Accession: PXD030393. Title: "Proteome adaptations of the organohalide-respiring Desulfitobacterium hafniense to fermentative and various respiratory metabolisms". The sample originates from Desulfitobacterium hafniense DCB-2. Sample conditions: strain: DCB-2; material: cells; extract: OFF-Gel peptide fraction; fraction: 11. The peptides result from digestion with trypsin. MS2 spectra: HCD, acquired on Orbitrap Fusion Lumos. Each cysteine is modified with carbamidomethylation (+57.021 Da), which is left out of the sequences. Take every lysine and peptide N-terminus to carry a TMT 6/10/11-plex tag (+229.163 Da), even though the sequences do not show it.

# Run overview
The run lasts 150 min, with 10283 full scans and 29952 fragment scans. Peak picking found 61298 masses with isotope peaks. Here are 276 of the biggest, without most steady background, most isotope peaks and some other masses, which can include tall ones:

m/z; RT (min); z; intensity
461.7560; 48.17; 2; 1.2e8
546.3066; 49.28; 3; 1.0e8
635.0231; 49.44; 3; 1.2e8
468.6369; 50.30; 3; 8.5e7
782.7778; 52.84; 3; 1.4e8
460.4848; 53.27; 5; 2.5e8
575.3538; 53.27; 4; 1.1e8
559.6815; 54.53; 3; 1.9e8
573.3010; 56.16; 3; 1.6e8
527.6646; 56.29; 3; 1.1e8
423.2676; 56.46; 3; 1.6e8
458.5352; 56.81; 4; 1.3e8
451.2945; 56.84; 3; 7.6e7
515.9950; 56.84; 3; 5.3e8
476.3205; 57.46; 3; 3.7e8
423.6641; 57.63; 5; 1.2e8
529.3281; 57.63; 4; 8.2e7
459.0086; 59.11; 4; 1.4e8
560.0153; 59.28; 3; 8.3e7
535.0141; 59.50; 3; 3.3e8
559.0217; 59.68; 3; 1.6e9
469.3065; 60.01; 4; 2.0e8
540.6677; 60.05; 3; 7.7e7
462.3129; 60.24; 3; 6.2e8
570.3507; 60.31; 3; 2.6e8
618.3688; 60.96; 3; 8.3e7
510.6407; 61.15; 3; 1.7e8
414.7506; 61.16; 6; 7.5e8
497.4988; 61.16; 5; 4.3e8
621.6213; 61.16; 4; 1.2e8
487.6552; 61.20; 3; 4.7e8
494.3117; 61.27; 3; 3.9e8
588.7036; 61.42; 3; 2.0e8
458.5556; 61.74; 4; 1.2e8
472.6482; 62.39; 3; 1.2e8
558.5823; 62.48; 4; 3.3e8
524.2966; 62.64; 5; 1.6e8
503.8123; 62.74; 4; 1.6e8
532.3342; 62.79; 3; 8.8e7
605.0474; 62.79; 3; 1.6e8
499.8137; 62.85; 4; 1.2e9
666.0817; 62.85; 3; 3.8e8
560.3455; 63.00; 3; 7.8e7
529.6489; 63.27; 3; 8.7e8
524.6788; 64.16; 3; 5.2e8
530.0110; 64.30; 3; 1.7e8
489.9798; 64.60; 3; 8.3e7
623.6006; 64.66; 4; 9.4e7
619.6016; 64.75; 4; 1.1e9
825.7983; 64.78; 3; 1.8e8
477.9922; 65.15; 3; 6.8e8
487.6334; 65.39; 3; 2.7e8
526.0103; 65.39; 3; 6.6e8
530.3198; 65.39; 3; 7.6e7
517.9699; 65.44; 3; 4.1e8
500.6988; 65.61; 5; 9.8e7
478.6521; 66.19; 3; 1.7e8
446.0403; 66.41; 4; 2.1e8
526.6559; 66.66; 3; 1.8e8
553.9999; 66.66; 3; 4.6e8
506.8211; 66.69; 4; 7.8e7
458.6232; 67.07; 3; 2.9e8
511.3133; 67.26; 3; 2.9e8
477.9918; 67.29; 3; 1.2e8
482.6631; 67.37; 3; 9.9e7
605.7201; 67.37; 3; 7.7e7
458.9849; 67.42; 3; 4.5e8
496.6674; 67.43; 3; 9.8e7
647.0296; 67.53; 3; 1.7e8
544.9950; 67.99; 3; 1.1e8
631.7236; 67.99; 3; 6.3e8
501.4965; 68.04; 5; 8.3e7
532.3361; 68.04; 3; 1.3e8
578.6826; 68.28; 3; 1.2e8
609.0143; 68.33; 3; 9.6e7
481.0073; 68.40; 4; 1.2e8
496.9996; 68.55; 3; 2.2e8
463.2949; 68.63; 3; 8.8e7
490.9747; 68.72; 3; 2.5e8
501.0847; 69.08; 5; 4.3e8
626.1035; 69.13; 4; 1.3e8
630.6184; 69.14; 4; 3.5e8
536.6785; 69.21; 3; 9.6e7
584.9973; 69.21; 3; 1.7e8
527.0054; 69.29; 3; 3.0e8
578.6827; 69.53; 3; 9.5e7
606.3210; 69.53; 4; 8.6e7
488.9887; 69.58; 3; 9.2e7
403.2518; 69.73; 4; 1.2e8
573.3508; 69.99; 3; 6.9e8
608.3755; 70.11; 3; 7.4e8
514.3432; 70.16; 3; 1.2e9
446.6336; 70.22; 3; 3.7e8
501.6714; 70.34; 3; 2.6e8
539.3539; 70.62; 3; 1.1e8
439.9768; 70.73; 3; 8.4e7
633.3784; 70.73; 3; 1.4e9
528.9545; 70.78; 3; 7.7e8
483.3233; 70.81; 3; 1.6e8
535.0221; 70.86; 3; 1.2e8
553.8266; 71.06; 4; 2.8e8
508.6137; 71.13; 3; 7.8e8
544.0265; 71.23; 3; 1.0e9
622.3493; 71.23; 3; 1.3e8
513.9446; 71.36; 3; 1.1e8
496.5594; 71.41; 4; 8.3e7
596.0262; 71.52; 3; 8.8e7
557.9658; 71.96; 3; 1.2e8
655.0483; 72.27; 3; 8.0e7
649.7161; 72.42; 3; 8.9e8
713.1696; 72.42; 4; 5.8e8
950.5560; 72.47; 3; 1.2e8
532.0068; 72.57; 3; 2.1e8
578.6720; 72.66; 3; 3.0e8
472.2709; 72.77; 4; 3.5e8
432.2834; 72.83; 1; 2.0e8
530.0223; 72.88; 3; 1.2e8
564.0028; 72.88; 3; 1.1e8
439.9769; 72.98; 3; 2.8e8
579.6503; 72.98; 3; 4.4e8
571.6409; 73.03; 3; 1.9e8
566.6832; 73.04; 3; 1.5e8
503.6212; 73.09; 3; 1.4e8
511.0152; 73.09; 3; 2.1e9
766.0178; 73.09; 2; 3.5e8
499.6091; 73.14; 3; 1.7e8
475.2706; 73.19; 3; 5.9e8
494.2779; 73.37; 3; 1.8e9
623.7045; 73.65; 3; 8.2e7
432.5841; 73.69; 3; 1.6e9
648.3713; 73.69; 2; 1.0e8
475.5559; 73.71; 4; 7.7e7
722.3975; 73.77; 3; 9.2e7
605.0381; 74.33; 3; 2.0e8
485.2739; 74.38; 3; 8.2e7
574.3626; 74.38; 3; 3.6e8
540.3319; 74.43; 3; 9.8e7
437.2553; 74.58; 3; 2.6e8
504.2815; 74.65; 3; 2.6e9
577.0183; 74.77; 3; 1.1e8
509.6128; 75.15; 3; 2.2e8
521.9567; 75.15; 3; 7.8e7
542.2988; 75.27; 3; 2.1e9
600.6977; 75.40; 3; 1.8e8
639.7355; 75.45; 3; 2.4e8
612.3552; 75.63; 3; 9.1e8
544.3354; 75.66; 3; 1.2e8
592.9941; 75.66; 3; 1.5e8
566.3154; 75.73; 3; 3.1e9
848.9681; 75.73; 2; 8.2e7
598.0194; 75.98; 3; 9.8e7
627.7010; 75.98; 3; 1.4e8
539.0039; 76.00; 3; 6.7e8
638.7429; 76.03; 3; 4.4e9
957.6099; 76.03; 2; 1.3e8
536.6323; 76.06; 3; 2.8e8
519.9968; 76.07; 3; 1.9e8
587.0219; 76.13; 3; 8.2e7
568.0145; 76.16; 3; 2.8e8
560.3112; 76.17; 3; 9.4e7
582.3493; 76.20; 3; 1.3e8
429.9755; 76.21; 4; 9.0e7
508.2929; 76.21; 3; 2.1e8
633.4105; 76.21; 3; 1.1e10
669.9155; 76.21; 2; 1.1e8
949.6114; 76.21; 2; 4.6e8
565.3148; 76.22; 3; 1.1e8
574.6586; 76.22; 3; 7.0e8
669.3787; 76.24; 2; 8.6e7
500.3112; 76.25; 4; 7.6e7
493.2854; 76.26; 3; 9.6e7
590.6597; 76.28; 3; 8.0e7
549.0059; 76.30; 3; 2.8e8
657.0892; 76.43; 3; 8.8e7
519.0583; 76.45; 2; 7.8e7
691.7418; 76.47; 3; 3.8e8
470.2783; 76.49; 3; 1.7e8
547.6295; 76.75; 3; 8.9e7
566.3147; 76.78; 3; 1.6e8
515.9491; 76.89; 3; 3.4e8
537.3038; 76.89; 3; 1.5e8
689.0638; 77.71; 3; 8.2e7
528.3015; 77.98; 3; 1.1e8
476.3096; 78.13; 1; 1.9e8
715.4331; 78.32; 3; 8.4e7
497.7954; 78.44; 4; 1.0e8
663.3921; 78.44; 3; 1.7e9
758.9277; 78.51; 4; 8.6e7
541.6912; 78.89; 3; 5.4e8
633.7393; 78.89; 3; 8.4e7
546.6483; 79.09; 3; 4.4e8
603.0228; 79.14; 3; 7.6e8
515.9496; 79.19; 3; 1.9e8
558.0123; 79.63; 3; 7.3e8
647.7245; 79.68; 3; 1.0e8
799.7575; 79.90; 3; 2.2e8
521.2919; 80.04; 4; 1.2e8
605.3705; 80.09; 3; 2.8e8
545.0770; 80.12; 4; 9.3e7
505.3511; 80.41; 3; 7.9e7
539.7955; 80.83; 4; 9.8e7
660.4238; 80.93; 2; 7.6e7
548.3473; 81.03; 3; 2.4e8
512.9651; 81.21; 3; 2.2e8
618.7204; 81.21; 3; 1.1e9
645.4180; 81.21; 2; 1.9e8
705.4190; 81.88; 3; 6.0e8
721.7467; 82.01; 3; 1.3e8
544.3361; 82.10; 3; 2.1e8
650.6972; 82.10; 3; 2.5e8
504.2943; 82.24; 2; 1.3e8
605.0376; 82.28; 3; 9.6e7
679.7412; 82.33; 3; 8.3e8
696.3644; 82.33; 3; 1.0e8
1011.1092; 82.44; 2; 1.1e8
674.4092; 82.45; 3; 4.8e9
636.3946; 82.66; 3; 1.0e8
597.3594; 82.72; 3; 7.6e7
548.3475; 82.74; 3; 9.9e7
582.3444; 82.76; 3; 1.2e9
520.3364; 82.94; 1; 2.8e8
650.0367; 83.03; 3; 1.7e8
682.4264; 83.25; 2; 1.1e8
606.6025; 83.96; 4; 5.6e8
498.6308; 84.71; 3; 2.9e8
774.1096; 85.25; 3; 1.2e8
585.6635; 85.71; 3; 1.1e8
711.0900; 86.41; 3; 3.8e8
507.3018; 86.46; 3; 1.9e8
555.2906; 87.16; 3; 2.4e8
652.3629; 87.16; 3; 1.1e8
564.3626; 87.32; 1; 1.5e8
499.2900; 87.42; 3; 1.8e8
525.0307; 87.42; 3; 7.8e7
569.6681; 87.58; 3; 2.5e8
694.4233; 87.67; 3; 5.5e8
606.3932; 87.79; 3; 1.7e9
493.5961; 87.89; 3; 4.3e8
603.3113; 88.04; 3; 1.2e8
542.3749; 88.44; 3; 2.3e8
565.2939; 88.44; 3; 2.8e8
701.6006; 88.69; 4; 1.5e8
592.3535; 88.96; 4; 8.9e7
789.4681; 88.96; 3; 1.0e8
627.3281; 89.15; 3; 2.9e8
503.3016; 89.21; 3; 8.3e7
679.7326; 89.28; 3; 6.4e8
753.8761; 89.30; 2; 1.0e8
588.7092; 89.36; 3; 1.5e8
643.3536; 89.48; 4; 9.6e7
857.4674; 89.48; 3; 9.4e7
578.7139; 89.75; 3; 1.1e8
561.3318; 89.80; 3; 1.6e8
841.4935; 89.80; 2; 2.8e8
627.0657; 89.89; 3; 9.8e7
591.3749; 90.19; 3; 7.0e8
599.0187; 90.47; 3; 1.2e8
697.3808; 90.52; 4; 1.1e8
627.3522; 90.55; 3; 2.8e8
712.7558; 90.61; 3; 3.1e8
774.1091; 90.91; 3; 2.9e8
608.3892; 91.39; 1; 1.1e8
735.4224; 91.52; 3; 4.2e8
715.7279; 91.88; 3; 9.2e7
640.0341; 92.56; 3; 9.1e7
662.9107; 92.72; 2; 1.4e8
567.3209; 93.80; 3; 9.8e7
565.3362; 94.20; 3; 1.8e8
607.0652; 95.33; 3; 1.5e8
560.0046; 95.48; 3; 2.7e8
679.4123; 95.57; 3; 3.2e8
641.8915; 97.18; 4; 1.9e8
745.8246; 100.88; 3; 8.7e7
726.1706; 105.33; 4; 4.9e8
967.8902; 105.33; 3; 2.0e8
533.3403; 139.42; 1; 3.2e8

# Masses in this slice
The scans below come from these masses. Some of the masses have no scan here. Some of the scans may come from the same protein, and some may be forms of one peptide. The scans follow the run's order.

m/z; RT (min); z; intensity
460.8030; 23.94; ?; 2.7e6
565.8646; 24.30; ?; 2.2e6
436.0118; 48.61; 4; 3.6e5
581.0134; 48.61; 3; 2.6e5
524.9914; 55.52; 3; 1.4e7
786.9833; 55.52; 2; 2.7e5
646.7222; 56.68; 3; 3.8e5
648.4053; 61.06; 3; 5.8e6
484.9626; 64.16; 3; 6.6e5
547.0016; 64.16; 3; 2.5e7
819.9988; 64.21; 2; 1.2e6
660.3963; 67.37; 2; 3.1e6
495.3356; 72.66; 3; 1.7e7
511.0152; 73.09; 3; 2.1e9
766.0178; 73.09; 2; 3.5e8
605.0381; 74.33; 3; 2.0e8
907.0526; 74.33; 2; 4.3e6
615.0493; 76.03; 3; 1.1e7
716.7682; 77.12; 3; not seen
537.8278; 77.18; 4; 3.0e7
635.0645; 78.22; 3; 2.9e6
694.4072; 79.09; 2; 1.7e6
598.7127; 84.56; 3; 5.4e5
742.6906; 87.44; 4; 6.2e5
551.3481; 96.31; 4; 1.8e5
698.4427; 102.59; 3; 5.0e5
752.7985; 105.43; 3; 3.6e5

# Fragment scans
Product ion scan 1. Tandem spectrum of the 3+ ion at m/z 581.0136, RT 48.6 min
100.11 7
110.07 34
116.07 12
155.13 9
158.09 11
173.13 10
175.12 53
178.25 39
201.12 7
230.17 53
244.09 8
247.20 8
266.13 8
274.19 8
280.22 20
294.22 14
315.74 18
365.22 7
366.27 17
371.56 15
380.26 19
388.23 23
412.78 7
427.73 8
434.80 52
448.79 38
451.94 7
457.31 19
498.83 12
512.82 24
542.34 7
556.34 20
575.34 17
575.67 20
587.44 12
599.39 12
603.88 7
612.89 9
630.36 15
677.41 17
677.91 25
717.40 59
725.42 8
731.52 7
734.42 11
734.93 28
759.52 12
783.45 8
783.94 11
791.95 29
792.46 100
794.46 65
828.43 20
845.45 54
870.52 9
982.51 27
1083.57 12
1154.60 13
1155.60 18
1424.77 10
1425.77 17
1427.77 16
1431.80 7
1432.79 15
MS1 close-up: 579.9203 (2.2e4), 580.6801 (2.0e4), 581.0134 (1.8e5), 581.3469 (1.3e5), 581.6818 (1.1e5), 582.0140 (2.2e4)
Best hit: KATHQSLENVR - 99%
Peak labels:
110.07  imm(H)
158.09  y1-NH3
173.13  int. SL-CO
175.12  y1
201.12  int. SL
230.17  intact tag
244.09  int. EN
266.13  int. HQ
274.19  y2
294.22  b1++
380.26  b3++
388.23  y3
448.79  b4++
512.82  b5++
556.34  b6++
575.34  precursor-NH3+++
575.67  precursor-NH3+++ isotope
587.44  b1
603.88  b7-H2O++
612.89  b7++
630.36  y5
677.41  b8++
677.91  b8++ isotope
717.40  y6
725.42  b9-H2O++
731.52  a3
734.42  b9++
759.52  b3
828.43  y7-NH3
845.45  y7
982.51  y8
1083.57  y9
1154.60  y10
1155.60  y10 isotope

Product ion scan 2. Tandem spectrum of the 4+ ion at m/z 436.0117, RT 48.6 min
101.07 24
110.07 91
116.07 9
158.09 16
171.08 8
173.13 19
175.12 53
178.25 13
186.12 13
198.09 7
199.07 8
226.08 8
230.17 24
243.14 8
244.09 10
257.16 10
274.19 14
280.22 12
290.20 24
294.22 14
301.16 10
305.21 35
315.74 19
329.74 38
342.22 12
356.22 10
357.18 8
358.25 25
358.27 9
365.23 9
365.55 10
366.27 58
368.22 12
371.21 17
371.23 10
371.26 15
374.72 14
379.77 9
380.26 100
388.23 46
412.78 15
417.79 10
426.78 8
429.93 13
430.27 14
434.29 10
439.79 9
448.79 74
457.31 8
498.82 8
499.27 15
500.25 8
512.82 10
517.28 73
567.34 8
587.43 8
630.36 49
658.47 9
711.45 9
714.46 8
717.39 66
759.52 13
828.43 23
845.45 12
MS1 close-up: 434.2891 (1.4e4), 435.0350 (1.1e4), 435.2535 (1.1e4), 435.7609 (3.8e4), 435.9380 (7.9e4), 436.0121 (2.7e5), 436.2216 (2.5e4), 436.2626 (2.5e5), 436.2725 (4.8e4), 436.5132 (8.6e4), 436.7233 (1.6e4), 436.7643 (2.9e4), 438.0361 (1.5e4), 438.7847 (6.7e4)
The same neutral mass as scan 1, in a different charge state and at about the same time. Recurring here: that scan's b4++, b5++, y1, y2, y3, y5, y6 and y7.
Best hit: KATHQSLENVR - 99%
Peak labels:
101.07  imm(Q)
110.07  imm(H)
158.09  y1-NH3
175.12  y1
226.08  int. EN-H2O
230.17  intact tag
243.14  int. LE
244.09  int. EN
257.16  y2-NH3
274.19  y2
294.22  b1++
329.74  b2++
342.22  b5+++
357.18  int. LEN
371.21  y3-NH3
371.23  b6+++
371.26  b3-H2O++
380.26  b3++
388.23  y3
439.79  b4-H2O++
448.79  b4++
499.27  y4-H2O
500.25  y4-NH3
512.82  b5++
517.28  y4
587.43  b1
630.36  y5
658.47  b2
717.39  y6
759.52  b3
828.43  y7-NH3
845.45  y7

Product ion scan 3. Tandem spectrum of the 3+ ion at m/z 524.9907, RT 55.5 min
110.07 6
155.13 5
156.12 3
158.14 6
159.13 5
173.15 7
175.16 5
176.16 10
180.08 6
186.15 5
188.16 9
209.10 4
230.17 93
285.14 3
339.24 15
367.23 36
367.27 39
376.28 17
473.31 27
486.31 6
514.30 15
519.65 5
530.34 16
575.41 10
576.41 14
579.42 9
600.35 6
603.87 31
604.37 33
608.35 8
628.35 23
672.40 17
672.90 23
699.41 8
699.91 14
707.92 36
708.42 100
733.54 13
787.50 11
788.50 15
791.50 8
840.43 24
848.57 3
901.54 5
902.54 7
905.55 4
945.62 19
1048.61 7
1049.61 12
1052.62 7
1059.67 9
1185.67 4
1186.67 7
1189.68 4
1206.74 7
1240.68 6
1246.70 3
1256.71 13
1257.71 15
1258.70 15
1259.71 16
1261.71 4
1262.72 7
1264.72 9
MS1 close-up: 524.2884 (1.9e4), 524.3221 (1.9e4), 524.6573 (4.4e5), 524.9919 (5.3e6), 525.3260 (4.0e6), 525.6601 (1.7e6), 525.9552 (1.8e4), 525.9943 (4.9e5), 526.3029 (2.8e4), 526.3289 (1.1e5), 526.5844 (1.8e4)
Best hit: HFNPDKK - 99%
Peak labels:
110.07  imm(H)
230.17  intact tag
339.24  a1
367.23  b1
367.27  y2++
376.28  y1
473.31  y4++
486.31  a2
514.30  b2
530.34  y5++
600.35  a3
603.87  y6++
604.37  y6++ isotope
628.35  b3
733.54  y2
840.43  b5
848.57  y3
945.62  y4
1059.67  y5
1206.74  y6

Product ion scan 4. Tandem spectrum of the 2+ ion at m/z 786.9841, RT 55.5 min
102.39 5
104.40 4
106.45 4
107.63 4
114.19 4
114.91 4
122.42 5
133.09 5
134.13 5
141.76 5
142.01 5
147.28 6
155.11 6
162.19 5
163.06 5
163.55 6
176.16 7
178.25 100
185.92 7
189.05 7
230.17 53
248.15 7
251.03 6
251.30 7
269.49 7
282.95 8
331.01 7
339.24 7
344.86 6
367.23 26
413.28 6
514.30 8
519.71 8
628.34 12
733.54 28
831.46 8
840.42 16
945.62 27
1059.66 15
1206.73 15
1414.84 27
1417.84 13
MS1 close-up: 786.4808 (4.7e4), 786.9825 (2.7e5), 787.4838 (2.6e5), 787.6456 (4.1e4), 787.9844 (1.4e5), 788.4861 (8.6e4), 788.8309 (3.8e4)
Same neutral mass as scan 3, in a different charge state and at about the same time. Shared peaks include that scan's b1, b2, b3, b5, y2, y4, y5 and y6.
Best hit: HFNPDKK - 90%
Peak labels:
230.17  intact tag
339.24  a1
367.23  b1
514.30  b2
628.34  b3
733.54  y2
840.42  b5
945.62  y4
1059.66  y5
1206.73  y6

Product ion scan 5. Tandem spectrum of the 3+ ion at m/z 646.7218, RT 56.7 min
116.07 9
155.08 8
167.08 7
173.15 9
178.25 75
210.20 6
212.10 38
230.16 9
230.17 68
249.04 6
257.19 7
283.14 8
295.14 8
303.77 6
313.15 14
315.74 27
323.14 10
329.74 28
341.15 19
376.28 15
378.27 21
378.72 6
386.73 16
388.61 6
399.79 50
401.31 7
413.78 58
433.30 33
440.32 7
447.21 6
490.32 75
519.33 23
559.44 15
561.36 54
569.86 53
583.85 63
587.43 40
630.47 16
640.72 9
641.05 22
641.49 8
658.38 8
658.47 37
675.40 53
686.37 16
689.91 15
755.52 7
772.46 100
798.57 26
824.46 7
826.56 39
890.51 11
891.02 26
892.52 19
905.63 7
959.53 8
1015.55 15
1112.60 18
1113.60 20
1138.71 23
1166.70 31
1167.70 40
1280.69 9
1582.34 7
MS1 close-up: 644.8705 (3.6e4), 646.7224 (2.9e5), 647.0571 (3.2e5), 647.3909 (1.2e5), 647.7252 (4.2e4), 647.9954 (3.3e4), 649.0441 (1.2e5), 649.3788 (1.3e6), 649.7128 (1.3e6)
Best hit: KAPAPGGEPNAGGK - 99%
Peak labels:
155.08  int. PG
212.10  int. PN
230.17  intact tag
283.14  int. PNA
323.14  int. EPN-H2O
329.74  b2++
341.15  int. EPN
376.28  y1
378.27  b3++
386.73  y6++
413.78  b4++
433.30  y2
490.32  y3
519.33  b7++
559.44  a1
561.36  y4
583.85  b8++
587.43  b1
630.47  a2
640.72  precursor-H2O+++
641.05  precursor-NH3+++
658.38  y5-NH3
658.47  b2
675.40  y5
755.52  b3
772.46  y6
798.57  a4
826.56  b4
1015.55  y9
1112.60  y10
1113.60  y10 isotope
1138.71  a8
1166.70  b8
1167.70  b8 isotope
1280.69  y12

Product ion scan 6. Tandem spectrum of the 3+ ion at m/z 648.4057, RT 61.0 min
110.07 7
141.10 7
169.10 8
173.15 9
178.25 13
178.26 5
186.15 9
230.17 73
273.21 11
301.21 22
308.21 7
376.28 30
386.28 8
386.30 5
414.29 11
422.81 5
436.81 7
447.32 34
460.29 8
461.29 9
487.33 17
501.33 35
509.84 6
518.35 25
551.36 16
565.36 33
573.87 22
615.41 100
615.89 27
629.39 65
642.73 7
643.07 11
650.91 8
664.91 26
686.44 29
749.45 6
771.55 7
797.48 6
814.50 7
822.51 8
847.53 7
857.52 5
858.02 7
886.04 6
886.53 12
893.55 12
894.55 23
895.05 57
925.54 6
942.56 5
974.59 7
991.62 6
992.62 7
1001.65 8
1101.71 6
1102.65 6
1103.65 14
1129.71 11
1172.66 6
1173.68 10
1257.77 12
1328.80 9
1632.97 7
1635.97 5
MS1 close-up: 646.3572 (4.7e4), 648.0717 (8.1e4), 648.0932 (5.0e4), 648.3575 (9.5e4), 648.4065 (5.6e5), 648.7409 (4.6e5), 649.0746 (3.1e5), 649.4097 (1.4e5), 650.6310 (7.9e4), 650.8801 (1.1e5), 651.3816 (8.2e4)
Best hit: AIKTEQQAPAAK - 99%
Peak labels:
141.10  int. AP-CO
169.10  int. AP
230.17  intact tag
273.21  a1
301.21  b1
308.21  y4++
376.28  y1
386.28  b3++
386.30  a2
414.29  b2
436.81  b4++
447.32  y2
501.33  b5++
518.35  y3
565.36  b6++
615.41  y4
629.39  b7++
642.73  precursor-NH3+++
643.07  precursor-NH3+++ isotope
664.91  b8++
686.44  y5
771.55  b3
797.48  y6-NH3
814.50  y6
925.54  y7-NH3
942.56  y7
1001.65  b5
1101.71  a6
1129.71  b6
1172.66  y9
1257.77  b7
1328.80  b8

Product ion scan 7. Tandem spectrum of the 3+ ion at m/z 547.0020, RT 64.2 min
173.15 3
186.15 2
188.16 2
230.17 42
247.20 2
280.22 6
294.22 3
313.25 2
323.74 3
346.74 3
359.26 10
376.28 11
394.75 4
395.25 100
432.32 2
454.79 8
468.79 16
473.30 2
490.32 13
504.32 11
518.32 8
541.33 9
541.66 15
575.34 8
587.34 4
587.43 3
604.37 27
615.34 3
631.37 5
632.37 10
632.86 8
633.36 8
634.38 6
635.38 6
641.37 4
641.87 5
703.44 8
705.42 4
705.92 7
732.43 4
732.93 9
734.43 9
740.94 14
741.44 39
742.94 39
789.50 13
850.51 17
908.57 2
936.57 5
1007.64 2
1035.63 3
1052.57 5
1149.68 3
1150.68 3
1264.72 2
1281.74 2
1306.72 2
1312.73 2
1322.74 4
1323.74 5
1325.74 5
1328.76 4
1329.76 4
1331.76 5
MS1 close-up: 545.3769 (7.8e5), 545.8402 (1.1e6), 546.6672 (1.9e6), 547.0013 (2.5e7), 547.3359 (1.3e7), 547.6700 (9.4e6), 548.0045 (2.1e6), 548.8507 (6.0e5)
Best hit: KSDFVNNK - 99%
Peak labels:
230.17  intact tag
294.22  b1++
376.28  y1
395.25  b3++
468.79  b4++
473.30  y2-NH3
490.32  y2
518.32  b5++
541.33  precursor-NH3+++
541.66  precursor-NH3+++ isotope
575.34  b6++
587.34  y3-NH3
587.43  b1
604.37  y3
632.37  b7++
703.44  y4
789.50  b3
850.51  y5
908.57  a4
936.57  b4
1007.64  a5
1035.63  b5
1052.57  y7
1149.68  b6
1150.68  b6 isotope

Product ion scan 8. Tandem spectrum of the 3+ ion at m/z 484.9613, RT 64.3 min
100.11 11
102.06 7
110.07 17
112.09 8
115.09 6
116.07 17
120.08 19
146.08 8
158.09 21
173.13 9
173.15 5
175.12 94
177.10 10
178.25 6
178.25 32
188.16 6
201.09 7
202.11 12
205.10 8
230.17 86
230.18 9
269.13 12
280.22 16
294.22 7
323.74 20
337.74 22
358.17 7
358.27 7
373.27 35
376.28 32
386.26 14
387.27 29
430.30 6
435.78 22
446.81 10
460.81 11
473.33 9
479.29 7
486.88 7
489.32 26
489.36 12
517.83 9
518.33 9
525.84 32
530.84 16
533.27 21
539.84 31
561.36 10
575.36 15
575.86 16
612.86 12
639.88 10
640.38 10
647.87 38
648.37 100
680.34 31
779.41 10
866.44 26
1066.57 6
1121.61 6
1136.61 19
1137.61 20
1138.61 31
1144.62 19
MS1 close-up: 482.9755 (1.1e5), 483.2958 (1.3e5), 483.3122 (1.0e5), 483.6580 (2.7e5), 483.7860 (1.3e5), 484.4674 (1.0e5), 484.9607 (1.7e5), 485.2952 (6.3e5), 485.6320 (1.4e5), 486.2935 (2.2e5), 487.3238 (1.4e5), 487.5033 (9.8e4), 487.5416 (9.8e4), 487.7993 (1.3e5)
Best hit: KSVFGTAER - 99%
Peak labels:
102.06  imm(E)
112.09  imm(R-NH3)
120.08  imm(F)
158.09  y1-NH3
175.12  y1
230.17  intact tag
294.22  b1++
337.74  b2++
358.17  y3-NH3
387.27  b3++
460.81  b4++
489.32  b5++
530.84  b6-H2O++
533.27  y5
539.84  b6++
575.36  b7++
575.86  b7++ isotope
639.88  b8++
640.38  b8++ isotope
680.34  y6
779.41  y7
866.44  y8

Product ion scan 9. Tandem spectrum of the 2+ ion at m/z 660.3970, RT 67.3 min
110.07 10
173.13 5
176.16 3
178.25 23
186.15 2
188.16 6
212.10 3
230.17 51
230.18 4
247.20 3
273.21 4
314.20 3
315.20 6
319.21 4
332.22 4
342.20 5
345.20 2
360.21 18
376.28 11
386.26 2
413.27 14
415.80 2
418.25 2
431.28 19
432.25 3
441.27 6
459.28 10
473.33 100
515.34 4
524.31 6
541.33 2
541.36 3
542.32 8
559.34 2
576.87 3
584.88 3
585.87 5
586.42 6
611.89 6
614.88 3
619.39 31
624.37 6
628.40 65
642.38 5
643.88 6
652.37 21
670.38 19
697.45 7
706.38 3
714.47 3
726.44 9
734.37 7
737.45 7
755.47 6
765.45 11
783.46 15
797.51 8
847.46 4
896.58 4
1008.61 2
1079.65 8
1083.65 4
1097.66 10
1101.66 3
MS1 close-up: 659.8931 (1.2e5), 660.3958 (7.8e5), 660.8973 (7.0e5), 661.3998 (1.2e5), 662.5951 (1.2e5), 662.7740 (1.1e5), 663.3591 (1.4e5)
Best hit: NVM[+31.9898]QIPK - 90%
Peak labels:
230.17  intact tag
376.28  y1
473.33  y2
586.42  y3
697.45  y4-NH3
706.38  a4
714.47  y4
734.37  b4
847.46  b5

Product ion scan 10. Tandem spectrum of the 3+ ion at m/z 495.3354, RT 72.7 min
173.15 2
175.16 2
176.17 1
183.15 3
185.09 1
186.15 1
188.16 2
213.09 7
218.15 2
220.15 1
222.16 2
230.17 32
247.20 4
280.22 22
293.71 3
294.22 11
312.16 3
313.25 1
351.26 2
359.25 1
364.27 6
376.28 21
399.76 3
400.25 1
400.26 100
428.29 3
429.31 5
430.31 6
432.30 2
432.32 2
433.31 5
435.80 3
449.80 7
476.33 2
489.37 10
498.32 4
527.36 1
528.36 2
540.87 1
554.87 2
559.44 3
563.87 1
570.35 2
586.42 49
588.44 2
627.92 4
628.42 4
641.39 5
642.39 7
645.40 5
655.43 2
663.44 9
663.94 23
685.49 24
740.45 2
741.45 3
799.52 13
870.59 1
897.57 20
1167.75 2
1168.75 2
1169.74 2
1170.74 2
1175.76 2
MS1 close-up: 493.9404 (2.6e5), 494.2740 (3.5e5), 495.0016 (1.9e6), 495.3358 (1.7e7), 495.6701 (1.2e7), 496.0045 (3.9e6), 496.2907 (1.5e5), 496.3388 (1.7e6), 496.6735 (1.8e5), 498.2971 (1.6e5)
Best hit: KPDVPLK - 98%
Peak labels:
185.09  int. PD-CO
213.09  int. PD
230.17  intact tag
293.71  y3++
294.22  b1++
312.16  int. PDV
359.25  y1-NH3
376.28  y1
400.26  b3++
449.80  b4++
489.37  y2
498.32  b5++
554.87  b6++
559.44  a1
586.42  y3
685.49  y4
799.52  b3
897.57  y6

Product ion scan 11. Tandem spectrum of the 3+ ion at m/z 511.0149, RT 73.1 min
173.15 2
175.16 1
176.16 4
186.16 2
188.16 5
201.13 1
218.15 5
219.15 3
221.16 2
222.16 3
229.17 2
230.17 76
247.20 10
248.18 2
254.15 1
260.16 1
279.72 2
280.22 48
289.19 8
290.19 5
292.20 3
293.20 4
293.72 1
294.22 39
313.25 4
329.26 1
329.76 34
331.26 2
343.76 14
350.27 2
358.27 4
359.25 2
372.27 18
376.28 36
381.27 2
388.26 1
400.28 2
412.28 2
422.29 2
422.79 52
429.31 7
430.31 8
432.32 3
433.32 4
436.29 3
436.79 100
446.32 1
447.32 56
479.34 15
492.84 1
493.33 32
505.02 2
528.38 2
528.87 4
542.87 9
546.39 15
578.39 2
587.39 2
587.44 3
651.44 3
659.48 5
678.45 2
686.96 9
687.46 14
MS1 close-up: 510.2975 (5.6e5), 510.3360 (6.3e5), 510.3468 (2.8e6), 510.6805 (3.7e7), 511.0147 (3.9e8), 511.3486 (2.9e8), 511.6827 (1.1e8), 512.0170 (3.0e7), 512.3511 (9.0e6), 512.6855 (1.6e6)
Best hit: KVGELVAK - 99%
Peak labels:
230.17  intact tag
294.22  b1++
343.76  b2++
358.27  y1-H2O
359.25  y1-NH3
372.27  b3++
376.28  y1
429.31  y2-H2O
436.79  b4++
447.32  y2
493.33  b5++
505.02  precursor-H2O+++
528.38  y3-H2O
542.87  b6++
546.39  y3
578.39  b7++
587.44  b1
659.48  y4

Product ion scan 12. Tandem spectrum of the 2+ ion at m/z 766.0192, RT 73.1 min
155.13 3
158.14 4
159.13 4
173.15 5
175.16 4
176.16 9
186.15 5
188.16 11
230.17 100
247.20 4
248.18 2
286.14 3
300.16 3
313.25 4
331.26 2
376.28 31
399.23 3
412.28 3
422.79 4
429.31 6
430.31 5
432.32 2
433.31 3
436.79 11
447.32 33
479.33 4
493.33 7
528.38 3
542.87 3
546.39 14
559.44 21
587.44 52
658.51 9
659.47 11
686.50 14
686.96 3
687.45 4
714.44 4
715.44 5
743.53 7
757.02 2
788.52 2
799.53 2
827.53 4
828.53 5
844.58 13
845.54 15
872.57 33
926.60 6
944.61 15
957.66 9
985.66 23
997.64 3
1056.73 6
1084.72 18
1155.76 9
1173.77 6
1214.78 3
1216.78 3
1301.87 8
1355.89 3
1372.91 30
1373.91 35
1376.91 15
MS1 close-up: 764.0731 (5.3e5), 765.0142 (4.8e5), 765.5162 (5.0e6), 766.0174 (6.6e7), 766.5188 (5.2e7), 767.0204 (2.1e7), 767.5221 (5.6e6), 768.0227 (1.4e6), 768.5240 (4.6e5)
Same neutral mass as scan 11, in a different charge state and at about the same time. Recurring here: scan 11's b1, b4++, b5++, b6++, y1, y2, y3 and y4.
Best hit: KVGELVAK - 99%
Peak labels:
230.17  intact tag
286.14  int. VGE
300.16  int. GEL
376.28  y1
399.23  int. VGEL
429.31  y2-H2O
436.79  b4++
447.32  y2
493.33  b5++
528.38  y3-H2O
542.87  b6++
546.39  y3
559.44  a1
587.44  b1
658.51  a2
659.47  y4
686.50  b2
743.53  b3
757.02  precursor-H2O++
788.52  y5
827.53  y6-H2O
844.58  a4
845.54  y6
872.57  b4
926.60  y7-H2O
944.61  y7
957.66  a5
985.66  b5
1056.73  a6
1084.72  b6
1155.76  b7

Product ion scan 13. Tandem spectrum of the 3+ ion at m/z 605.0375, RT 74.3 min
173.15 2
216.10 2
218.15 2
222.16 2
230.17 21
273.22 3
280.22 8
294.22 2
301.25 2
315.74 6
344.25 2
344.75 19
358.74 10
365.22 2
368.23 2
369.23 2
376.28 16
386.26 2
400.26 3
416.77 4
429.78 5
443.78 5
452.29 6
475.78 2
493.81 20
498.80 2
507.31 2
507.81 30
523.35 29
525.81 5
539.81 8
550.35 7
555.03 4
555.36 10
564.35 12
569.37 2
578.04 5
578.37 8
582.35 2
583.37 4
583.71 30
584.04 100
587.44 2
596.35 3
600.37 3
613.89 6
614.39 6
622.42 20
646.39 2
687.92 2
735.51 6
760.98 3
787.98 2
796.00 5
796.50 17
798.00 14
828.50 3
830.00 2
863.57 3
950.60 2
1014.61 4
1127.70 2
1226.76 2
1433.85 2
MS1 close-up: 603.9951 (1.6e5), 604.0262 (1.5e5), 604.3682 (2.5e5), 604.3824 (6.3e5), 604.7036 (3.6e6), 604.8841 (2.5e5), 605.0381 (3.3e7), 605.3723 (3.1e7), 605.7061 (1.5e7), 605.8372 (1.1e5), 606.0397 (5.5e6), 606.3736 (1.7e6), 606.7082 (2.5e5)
Best hit: KEM[+15.9949]SQIVFK - 99%
Peak labels:
230.17  intact tag
294.22  b1++
358.74  b2++
376.28  y1
475.78  b4++
523.35  y2
539.81  b5++
583.71  precursor-CH4SO+++
587.44  b1
596.35  b6++
622.42  y3
735.51  y4
863.57  y5
950.60  y6
1014.61  b5-CH4SO
1127.70  b6-CH4SO
1226.76  b7-CH4SO

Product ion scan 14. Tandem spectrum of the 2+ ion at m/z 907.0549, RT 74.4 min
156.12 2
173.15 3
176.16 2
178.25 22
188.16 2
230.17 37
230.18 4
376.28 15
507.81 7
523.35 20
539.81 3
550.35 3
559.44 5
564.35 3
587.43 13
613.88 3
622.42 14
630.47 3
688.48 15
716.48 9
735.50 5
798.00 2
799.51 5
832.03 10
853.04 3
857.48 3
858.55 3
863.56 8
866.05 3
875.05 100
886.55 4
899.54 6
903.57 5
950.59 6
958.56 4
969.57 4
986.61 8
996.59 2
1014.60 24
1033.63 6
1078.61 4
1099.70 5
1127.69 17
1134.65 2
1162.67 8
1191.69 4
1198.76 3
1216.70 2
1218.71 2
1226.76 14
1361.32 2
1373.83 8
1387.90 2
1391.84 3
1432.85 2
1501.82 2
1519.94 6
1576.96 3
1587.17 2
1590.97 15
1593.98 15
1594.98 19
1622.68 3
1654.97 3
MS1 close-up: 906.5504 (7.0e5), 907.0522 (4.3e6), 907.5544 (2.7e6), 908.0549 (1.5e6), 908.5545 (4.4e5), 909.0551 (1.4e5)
Same neutral mass as scan 13, in a different charge state and at about the same time. Recurring here: scan 13's b1, b5++, y1, y2, y3, y4, y5 and y6.
Best hit: KEM[+15.9949]SQIVFK - 99%
Peak labels:
230.17  intact tag
376.28  y1
523.35  y2
539.81  b5++
559.44  a1
587.43  b1
622.42  y3
688.48  a2
716.48  b2
735.50  y4
799.51  b3-CH4SO
863.56  y5
875.05  precursor-CH4SO++
886.55  b4-CH4SO
950.59  y6
1014.60  b5-CH4SO
1033.63  y7-CH4SO
1078.61  b5
1127.69  b6-CH4SO
1162.67  y8-CH4SO
1191.69  b6
1226.76  b7-CH4SO
1373.83  b8-CH4SO

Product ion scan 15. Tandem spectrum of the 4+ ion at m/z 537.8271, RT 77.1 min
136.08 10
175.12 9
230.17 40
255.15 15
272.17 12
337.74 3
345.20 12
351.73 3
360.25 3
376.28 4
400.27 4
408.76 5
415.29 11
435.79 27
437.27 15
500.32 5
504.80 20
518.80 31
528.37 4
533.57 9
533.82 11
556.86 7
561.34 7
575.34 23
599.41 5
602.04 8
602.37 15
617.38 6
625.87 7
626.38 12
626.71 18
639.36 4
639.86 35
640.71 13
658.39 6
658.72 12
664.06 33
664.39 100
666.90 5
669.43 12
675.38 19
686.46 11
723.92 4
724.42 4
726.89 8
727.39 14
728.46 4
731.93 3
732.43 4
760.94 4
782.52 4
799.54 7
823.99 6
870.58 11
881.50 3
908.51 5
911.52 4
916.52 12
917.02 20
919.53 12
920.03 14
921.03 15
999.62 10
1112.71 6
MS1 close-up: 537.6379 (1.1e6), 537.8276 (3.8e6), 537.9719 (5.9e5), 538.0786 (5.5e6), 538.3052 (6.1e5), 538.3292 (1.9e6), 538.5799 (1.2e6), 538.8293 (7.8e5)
Best hit: DKNGYLEALGKPR - 99%
Peak labels:
136.08  imm(Y)
175.12  y1
230.17  intact tag
255.15  y2-NH3
272.17  y2
345.20  b1
351.73  b2++
400.27  y5++
408.76  b3++
415.29  int. GK
435.79  y6++
437.27  b4++
500.32  y7++
518.80  b5++
528.37  int. LGK
533.57  precursor-NH3++++
533.82  precursor-NH3++++ isotope
556.86  y8++
575.34  b6++
599.41  int. ALGK
602.04  y12+++
602.37  y12+++ isotope
626.38  b11+++
626.71  b11+++ isotope
639.86  b7++
658.39  y10-NH3++
666.90  y10++
669.43  y4-NH3
675.38  b8++
686.46  y4
723.92  y11++
724.42  y11++ isotope
731.93  b9++
732.43  b9++ isotope
782.52  y5-NH3
799.54  y5
870.58  y6
999.62  y7
1112.71  y8

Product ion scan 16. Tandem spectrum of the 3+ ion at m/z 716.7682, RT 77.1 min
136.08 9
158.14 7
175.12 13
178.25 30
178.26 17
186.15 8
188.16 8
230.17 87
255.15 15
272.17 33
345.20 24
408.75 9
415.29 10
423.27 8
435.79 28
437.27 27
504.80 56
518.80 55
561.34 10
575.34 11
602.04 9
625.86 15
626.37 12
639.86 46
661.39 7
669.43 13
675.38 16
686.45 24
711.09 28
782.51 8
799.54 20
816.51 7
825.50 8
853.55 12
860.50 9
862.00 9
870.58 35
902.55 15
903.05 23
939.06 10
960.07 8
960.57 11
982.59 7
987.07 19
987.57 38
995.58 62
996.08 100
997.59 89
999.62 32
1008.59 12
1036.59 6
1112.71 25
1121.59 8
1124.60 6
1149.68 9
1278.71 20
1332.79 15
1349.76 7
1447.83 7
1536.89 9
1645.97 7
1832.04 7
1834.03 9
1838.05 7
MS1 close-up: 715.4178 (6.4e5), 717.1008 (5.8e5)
The same neutral mass as scan 15, at another charge and at about the same time. Recurring here: scan 15's y2, y4, y5, y6, y6++, y7, y8 and y12+++.
Best hit: DKNGYLEALGKPR - 99%
Peak labels:
136.08  imm(Y)
175.12  y1
230.17  intact tag
255.15  y2-NH3
272.17  y2
345.20  b1
408.75  b3++
415.29  int. GK
435.79  y6++
437.27  b4++
518.80  b5++
575.34  b6++
602.04  y12+++
639.86  b7++
669.43  y4-NH3
675.38  b8++
686.45  y4
711.09  precursor-NH3+++
782.51  y5-NH3
799.54  y5
816.51  b3
853.55  y6-NH3
870.58  y6
902.55  y12++
903.05  y12++ isotope
939.06  b11++
982.59  y7-NH3
999.62  y7
1008.59  a5
1036.59  b5
1112.71  y8
1149.68  b6
1278.71  b7
1332.79  y10
1349.76  b8

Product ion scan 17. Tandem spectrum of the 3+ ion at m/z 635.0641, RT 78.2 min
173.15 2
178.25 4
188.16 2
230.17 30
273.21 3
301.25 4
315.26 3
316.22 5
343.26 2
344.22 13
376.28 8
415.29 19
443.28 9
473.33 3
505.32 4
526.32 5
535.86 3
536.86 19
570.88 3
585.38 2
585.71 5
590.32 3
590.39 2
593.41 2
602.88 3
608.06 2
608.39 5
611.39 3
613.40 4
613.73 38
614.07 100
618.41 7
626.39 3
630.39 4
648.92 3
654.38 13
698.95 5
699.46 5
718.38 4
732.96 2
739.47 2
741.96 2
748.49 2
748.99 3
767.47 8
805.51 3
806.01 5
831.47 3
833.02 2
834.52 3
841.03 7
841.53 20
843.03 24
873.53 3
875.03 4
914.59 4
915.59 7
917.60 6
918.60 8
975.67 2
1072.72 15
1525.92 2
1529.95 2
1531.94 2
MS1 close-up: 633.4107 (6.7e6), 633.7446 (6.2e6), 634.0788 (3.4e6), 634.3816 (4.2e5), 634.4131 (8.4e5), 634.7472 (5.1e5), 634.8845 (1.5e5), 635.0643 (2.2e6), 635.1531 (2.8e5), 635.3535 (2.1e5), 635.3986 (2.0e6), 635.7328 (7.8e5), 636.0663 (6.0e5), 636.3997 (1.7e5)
Best hit: NVM[+15.9949]QIPKLEK - 99%
Peak labels:
230.17  intact tag
316.22  a1
344.22  b1
376.28  y1
415.29  a2
443.28  b2
505.32  y2
526.32  b3-CH4SO
536.86  y5++
590.32  b3
593.41  y6++
613.73  precursor-CH4SO+++
618.41  y3
648.92  y7-NH3++
654.38  b4-CH4SO
718.38  b4
767.47  b5-CH4SO
831.47  b5
975.67  y4
1072.72  y5

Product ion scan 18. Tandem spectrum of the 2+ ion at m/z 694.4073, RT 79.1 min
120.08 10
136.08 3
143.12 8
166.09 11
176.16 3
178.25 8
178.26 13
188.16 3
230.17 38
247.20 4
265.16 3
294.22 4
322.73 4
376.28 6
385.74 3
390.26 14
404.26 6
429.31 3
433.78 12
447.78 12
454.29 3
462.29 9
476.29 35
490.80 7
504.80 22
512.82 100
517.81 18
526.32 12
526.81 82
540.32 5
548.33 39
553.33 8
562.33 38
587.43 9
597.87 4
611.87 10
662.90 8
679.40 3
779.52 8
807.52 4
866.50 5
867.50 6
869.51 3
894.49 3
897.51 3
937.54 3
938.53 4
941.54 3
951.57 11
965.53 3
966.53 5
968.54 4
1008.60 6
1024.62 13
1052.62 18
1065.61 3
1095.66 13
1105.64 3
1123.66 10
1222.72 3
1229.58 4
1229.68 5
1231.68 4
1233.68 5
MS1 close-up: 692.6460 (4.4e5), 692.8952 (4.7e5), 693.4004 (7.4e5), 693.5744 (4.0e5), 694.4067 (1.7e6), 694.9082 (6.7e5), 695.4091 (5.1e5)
Best hit: KGYSGTAVF - 99%
Peak labels:
120.08  imm(F)
136.08  imm(Y)
166.09  y1
230.17  intact tag
265.16  y2
447.78  b4++
476.29  b5++
517.81  b6-H2O++
526.81  b6++
553.33  b7-H2O++
562.33  b7++
587.43  b1
611.87  b8++
779.52  a3
807.52  b3
951.57  b5
1024.62  a6
1052.62  b6
1095.66  a7
1105.64  b7-H2O
1123.66  b7
1222.72  b8

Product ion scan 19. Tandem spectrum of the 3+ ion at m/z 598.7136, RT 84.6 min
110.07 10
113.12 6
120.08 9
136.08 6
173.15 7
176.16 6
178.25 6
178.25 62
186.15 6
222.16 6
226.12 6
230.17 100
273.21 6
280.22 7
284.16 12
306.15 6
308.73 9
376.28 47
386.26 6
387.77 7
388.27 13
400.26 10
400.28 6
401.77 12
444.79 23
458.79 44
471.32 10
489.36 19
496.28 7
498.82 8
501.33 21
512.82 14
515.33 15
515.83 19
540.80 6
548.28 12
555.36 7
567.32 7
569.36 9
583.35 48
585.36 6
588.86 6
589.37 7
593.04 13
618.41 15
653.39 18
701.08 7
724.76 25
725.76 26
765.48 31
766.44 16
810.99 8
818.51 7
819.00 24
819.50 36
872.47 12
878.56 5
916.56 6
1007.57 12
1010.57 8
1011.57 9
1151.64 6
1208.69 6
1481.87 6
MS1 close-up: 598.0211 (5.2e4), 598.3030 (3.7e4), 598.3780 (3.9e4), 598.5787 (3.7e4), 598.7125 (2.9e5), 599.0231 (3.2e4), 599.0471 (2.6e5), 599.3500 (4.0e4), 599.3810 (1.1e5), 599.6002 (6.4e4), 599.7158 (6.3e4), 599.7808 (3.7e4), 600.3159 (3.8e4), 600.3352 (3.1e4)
Best hit: KSQNIFELK - 90%
Peak labels:
120.08  imm(F)
230.17  intact tag
376.28  y1
401.77  b3++
458.79  b4++
489.36  y2
515.33  b5++
588.86  b6++
589.37  b6++ isotope
593.04  precursor-NH3+++
618.41  y3
653.39  b7++
765.48  y4
878.56  y5
916.56  b4

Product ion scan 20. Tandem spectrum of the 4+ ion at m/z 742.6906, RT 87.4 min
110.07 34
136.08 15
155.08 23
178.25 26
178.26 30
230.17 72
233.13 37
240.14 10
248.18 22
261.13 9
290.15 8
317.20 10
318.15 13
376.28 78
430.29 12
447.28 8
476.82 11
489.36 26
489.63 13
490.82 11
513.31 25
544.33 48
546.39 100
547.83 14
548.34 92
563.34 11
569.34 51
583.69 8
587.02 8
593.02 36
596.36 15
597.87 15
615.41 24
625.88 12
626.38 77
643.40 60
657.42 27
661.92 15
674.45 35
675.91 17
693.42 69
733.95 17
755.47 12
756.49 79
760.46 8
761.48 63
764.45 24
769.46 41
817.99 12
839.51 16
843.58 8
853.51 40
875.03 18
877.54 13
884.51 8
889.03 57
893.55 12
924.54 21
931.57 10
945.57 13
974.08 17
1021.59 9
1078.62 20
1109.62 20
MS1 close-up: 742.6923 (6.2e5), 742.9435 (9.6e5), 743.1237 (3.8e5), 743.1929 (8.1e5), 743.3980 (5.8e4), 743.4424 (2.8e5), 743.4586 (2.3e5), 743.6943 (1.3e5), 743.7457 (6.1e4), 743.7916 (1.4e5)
Best hit: SINVLHTDKAPAAIGPYSQGIK - 99%
Peak labels:
110.07  imm(H)
136.08  imm(Y)
155.08  int. GP
230.17  intact tag
233.13  int. PY-CO
240.14  int. APA
261.13  int. PY
317.20  b1
318.15  int. GPY
376.28  y1
430.29  b2
447.28  b6++
489.36  y2
489.63  b9+++
513.31  b10+++
544.33  b3
546.39  y3
569.34  b12+++
593.02  b13+++
615.41  a4
626.38  b4-NH3
643.40  b4
657.42  y4-NH3
674.45  y4
733.95  b9++
756.49  b5
760.46  b10-H2O++
761.48  y5
769.46  b10++
817.99  b11++
853.51  b12++
889.03  b13++
893.55  b6
924.54  y6
945.57  b14++
974.08  b15++
1078.62  y8
1109.62  b8

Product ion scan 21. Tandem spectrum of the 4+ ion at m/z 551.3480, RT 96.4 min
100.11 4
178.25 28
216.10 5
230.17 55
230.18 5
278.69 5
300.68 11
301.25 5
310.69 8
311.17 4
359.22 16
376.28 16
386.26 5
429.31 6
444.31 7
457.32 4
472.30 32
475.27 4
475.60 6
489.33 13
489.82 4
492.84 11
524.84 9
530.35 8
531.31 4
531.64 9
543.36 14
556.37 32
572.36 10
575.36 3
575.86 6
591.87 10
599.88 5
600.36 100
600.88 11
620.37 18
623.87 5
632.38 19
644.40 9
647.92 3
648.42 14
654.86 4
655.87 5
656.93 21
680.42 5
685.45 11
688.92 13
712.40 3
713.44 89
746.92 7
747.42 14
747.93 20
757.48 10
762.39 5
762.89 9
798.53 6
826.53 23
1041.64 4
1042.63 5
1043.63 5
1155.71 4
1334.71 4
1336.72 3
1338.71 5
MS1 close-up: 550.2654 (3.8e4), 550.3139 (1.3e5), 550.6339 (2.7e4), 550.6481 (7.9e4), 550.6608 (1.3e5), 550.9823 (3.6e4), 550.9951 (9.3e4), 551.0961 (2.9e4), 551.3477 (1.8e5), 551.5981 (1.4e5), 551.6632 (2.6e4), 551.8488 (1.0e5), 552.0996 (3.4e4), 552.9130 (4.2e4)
Best hit: EIQLILNTAKPM[+15.9949]K - 99%
Peak labels:
216.10  int. NT
230.17  intact tag
278.69  y3-CH4SO++
310.69  y3++
359.22  b1
376.28  y1
429.31  int. AK
444.31  a2
472.30  b2
492.84  y5-CH4SO++
524.84  y5++
530.35  int. TAK
543.36  y6-CH4SO++
556.37  y3-CH4SO
572.36  a3
575.36  y6++
600.36  b3
620.37  y3
623.87  y7-NH3++
632.38  y7++
644.40  int. NTAK
656.93  y8-CH4SO++
680.42  y8-NH3++
685.45  a4
688.92  y8++
713.44  b4
798.53  a5
826.53  b5

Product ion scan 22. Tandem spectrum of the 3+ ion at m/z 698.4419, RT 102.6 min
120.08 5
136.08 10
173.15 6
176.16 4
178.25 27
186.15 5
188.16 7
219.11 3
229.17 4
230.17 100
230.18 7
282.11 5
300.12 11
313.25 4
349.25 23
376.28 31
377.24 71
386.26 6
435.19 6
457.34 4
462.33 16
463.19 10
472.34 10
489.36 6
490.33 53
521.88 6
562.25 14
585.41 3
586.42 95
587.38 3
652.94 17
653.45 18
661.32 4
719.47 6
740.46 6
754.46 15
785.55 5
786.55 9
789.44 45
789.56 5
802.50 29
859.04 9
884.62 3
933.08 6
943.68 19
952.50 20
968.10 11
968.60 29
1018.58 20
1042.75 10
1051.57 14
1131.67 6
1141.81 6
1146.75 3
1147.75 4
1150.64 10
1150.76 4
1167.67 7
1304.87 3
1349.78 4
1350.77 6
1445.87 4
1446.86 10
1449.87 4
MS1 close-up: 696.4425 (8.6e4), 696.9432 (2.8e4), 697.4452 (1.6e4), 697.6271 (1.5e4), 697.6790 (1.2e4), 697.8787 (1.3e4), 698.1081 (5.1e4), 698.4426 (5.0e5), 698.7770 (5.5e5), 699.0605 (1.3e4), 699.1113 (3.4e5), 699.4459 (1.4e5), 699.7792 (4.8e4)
Best hit: FLPSDYVVKPLK - 99%
Peak labels:
120.08  imm(F)
136.08  imm(Y)
230.17  intact tag
282.11  int. PSD-H2O
300.12  int. PSD
349.25  a1
376.28  y1
377.24  b1
457.34  int. VK
462.33  a2
463.19  int. PSDY
472.34  y4++
489.36  y2
490.33  b2
521.88  y5++
562.25  int. PSDYV
586.42  y3
587.38  b3
652.94  y7++
653.45  y7++ isotope
661.32  int. PSDYVV
719.47  int. YVVK
754.46  b9++
789.44  b5
802.50  y10++
859.04  y11++
943.68  y4
952.50  b6
1042.75  y5
1051.57  b7
1141.81  y6
1150.64  b8
1304.87  y7

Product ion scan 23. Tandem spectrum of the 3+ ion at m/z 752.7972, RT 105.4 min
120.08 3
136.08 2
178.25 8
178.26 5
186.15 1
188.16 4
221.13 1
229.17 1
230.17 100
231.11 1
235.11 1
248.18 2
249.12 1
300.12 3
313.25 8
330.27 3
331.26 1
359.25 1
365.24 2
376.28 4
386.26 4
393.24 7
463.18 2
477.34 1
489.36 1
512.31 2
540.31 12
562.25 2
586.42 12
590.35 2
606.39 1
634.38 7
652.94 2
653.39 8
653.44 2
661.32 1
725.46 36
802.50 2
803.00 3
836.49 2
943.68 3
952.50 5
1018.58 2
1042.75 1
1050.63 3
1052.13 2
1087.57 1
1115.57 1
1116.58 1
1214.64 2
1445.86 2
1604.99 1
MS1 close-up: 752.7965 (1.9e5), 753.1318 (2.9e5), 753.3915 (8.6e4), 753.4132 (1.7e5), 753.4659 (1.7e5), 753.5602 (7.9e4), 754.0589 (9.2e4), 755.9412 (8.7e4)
Compared with scan 22, the neutral mass is about 163.07 Da heavier. Recurring here: that scan's y1, y2, y3, y4, y5, y7++ and y10++. Shifted by that mass: scan 22's b1 to 540.31 (b2 here), b2 to 653.39 (b3 here), b5 to 952.50 (b6 here), b6 to 1115.57 (b7 here), b7 to 1214.64 (b8 here).
Best hit: YFLPSDYVVKPLK - 99%
Peak labels:
120.08  imm(F)
136.08  imm(Y)
230.17  intact tag
300.12  int. PSD
359.25  y1-NH3
365.24  a1
376.28  y1
393.24  b1
463.18  int. PSDY
489.36  y2
512.31  a2
540.31  b2
562.25  int. PSDYV
586.42  y3
652.94  y7++
653.39  b3
653.44  y7++ isotope
661.32  int. PSDYVV
802.50  y10++
803.00  y10++ isotope
943.68  y4
952.50  b6
1042.75  y5
1087.57  a7
1115.57  b7
1116.58  b7 isotope
1214.64  b8

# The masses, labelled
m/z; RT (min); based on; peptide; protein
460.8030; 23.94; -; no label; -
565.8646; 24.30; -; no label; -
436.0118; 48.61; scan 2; KATHQSLENVR; Endoribonuclease L-PSP (B8G261)
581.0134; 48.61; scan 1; KATHQSLENVR; Endoribonuclease L-PSP (B8G261)
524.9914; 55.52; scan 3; HFNPDKK; Exodeoxyribonuclease III Xth (B8FWT9)
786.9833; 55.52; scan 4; HFNPDKK; Exodeoxyribonuclease III Xth (B8FWT9)
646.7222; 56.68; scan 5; KAPAPGGEPNAGGK; Extracellular ligand-binding receptor (B8G0I4)
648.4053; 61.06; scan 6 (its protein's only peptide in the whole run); AIKTEQQAPAAK; Uncharacterized protein (B8G0P5) (rests on one peptide)
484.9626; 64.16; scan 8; KSVFGTAER; rplR
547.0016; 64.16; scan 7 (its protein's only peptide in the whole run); KSDFVNNK; Geranylgeranyl pyrophosphate synthase-like protein (B8FY62) (rests on one peptide)
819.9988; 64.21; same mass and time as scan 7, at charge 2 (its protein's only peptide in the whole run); KSDFVNNK; Geranylgeranyl pyrophosphate synthase-like protein (B8FY62) (rests on one peptide)
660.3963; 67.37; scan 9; NVM[+31.9898]QIPK; rplE
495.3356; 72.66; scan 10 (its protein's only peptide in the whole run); KPDVPLK; Methyltransferase FkbM family (B8FTU5) (rests on one peptide)
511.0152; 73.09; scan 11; KVGELVAK; rplR
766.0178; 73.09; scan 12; KVGELVAK; rplR
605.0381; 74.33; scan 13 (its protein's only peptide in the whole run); KEM[+15.9949]SQIVFK; Nitroreductase (B8G1R6) (rests on one peptide)
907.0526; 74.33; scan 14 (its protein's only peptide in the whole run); KEM[+15.9949]SQIVFK; Nitroreductase (B8G1R6) (rests on one peptide)
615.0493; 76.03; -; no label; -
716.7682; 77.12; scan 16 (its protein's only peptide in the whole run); DKNGYLEALGKPR; Band 7 protein (B8G2I2) (rests on one peptide)
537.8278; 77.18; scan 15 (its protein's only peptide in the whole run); DKNGYLEALGKPR; Band 7 protein (B8G2I2) (rests on one peptide)
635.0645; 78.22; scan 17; NVM[+15.9949]QIPKLEK; rplE
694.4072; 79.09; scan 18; KGYSGTAVF; Exodeoxyribonuclease III Xth (B8FWT9)
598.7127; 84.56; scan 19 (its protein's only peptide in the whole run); KSQNIFELK; Transcriptional regulator, PadR-like family (B8FYD5) (rests on one peptide)
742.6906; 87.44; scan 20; SINVLHTDKAPAAIGPYSQGIK; Endoribonuclease L-PSP (B8G261)
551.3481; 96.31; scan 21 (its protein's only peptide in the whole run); EIQLILNTAKPM[+15.9949]K; pyrB (rests on one peptide)
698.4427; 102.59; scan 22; FLPSDYVVKPLK; Rhamnan synthesis F (B8FVR3)
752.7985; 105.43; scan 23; YFLPSDYVVKPLK; Rhamnan synthesis F (B8FVR3)

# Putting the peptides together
- Scans 1, 2 and 20: 2 peptides of Endoribonuclease L-PSP (Dhaf_1323, B8G261). These scans cover residues 2-23 and 49-59 of its 126 residues.
- Scans 3, 4 and 18: 2 peptides of Exodeoxyribonuclease III Xth (Dhaf_4586, B8FWT9). These scans cover residues 60-68 and 188-194 of its 250 residues.
- Scans 8, 11 and 12: 2 peptides of Large ribosomal subunit protein uL18 (rplR, B8G1Y2). These scans cover residues 20-28 and 78-85 of its 122 residues.
- Scans 9 and 17: 2 peptides of Large ribosomal subunit protein uL5 (rplE, B8G1X8). These scans cover residues 24-33 of its 179 residues.
- Scans 22 and 23: 2 peptides of Rhamnan synthesis F (Dhaf_4462, B8FVR3). These scans cover residues 276-288 of its 606 residues.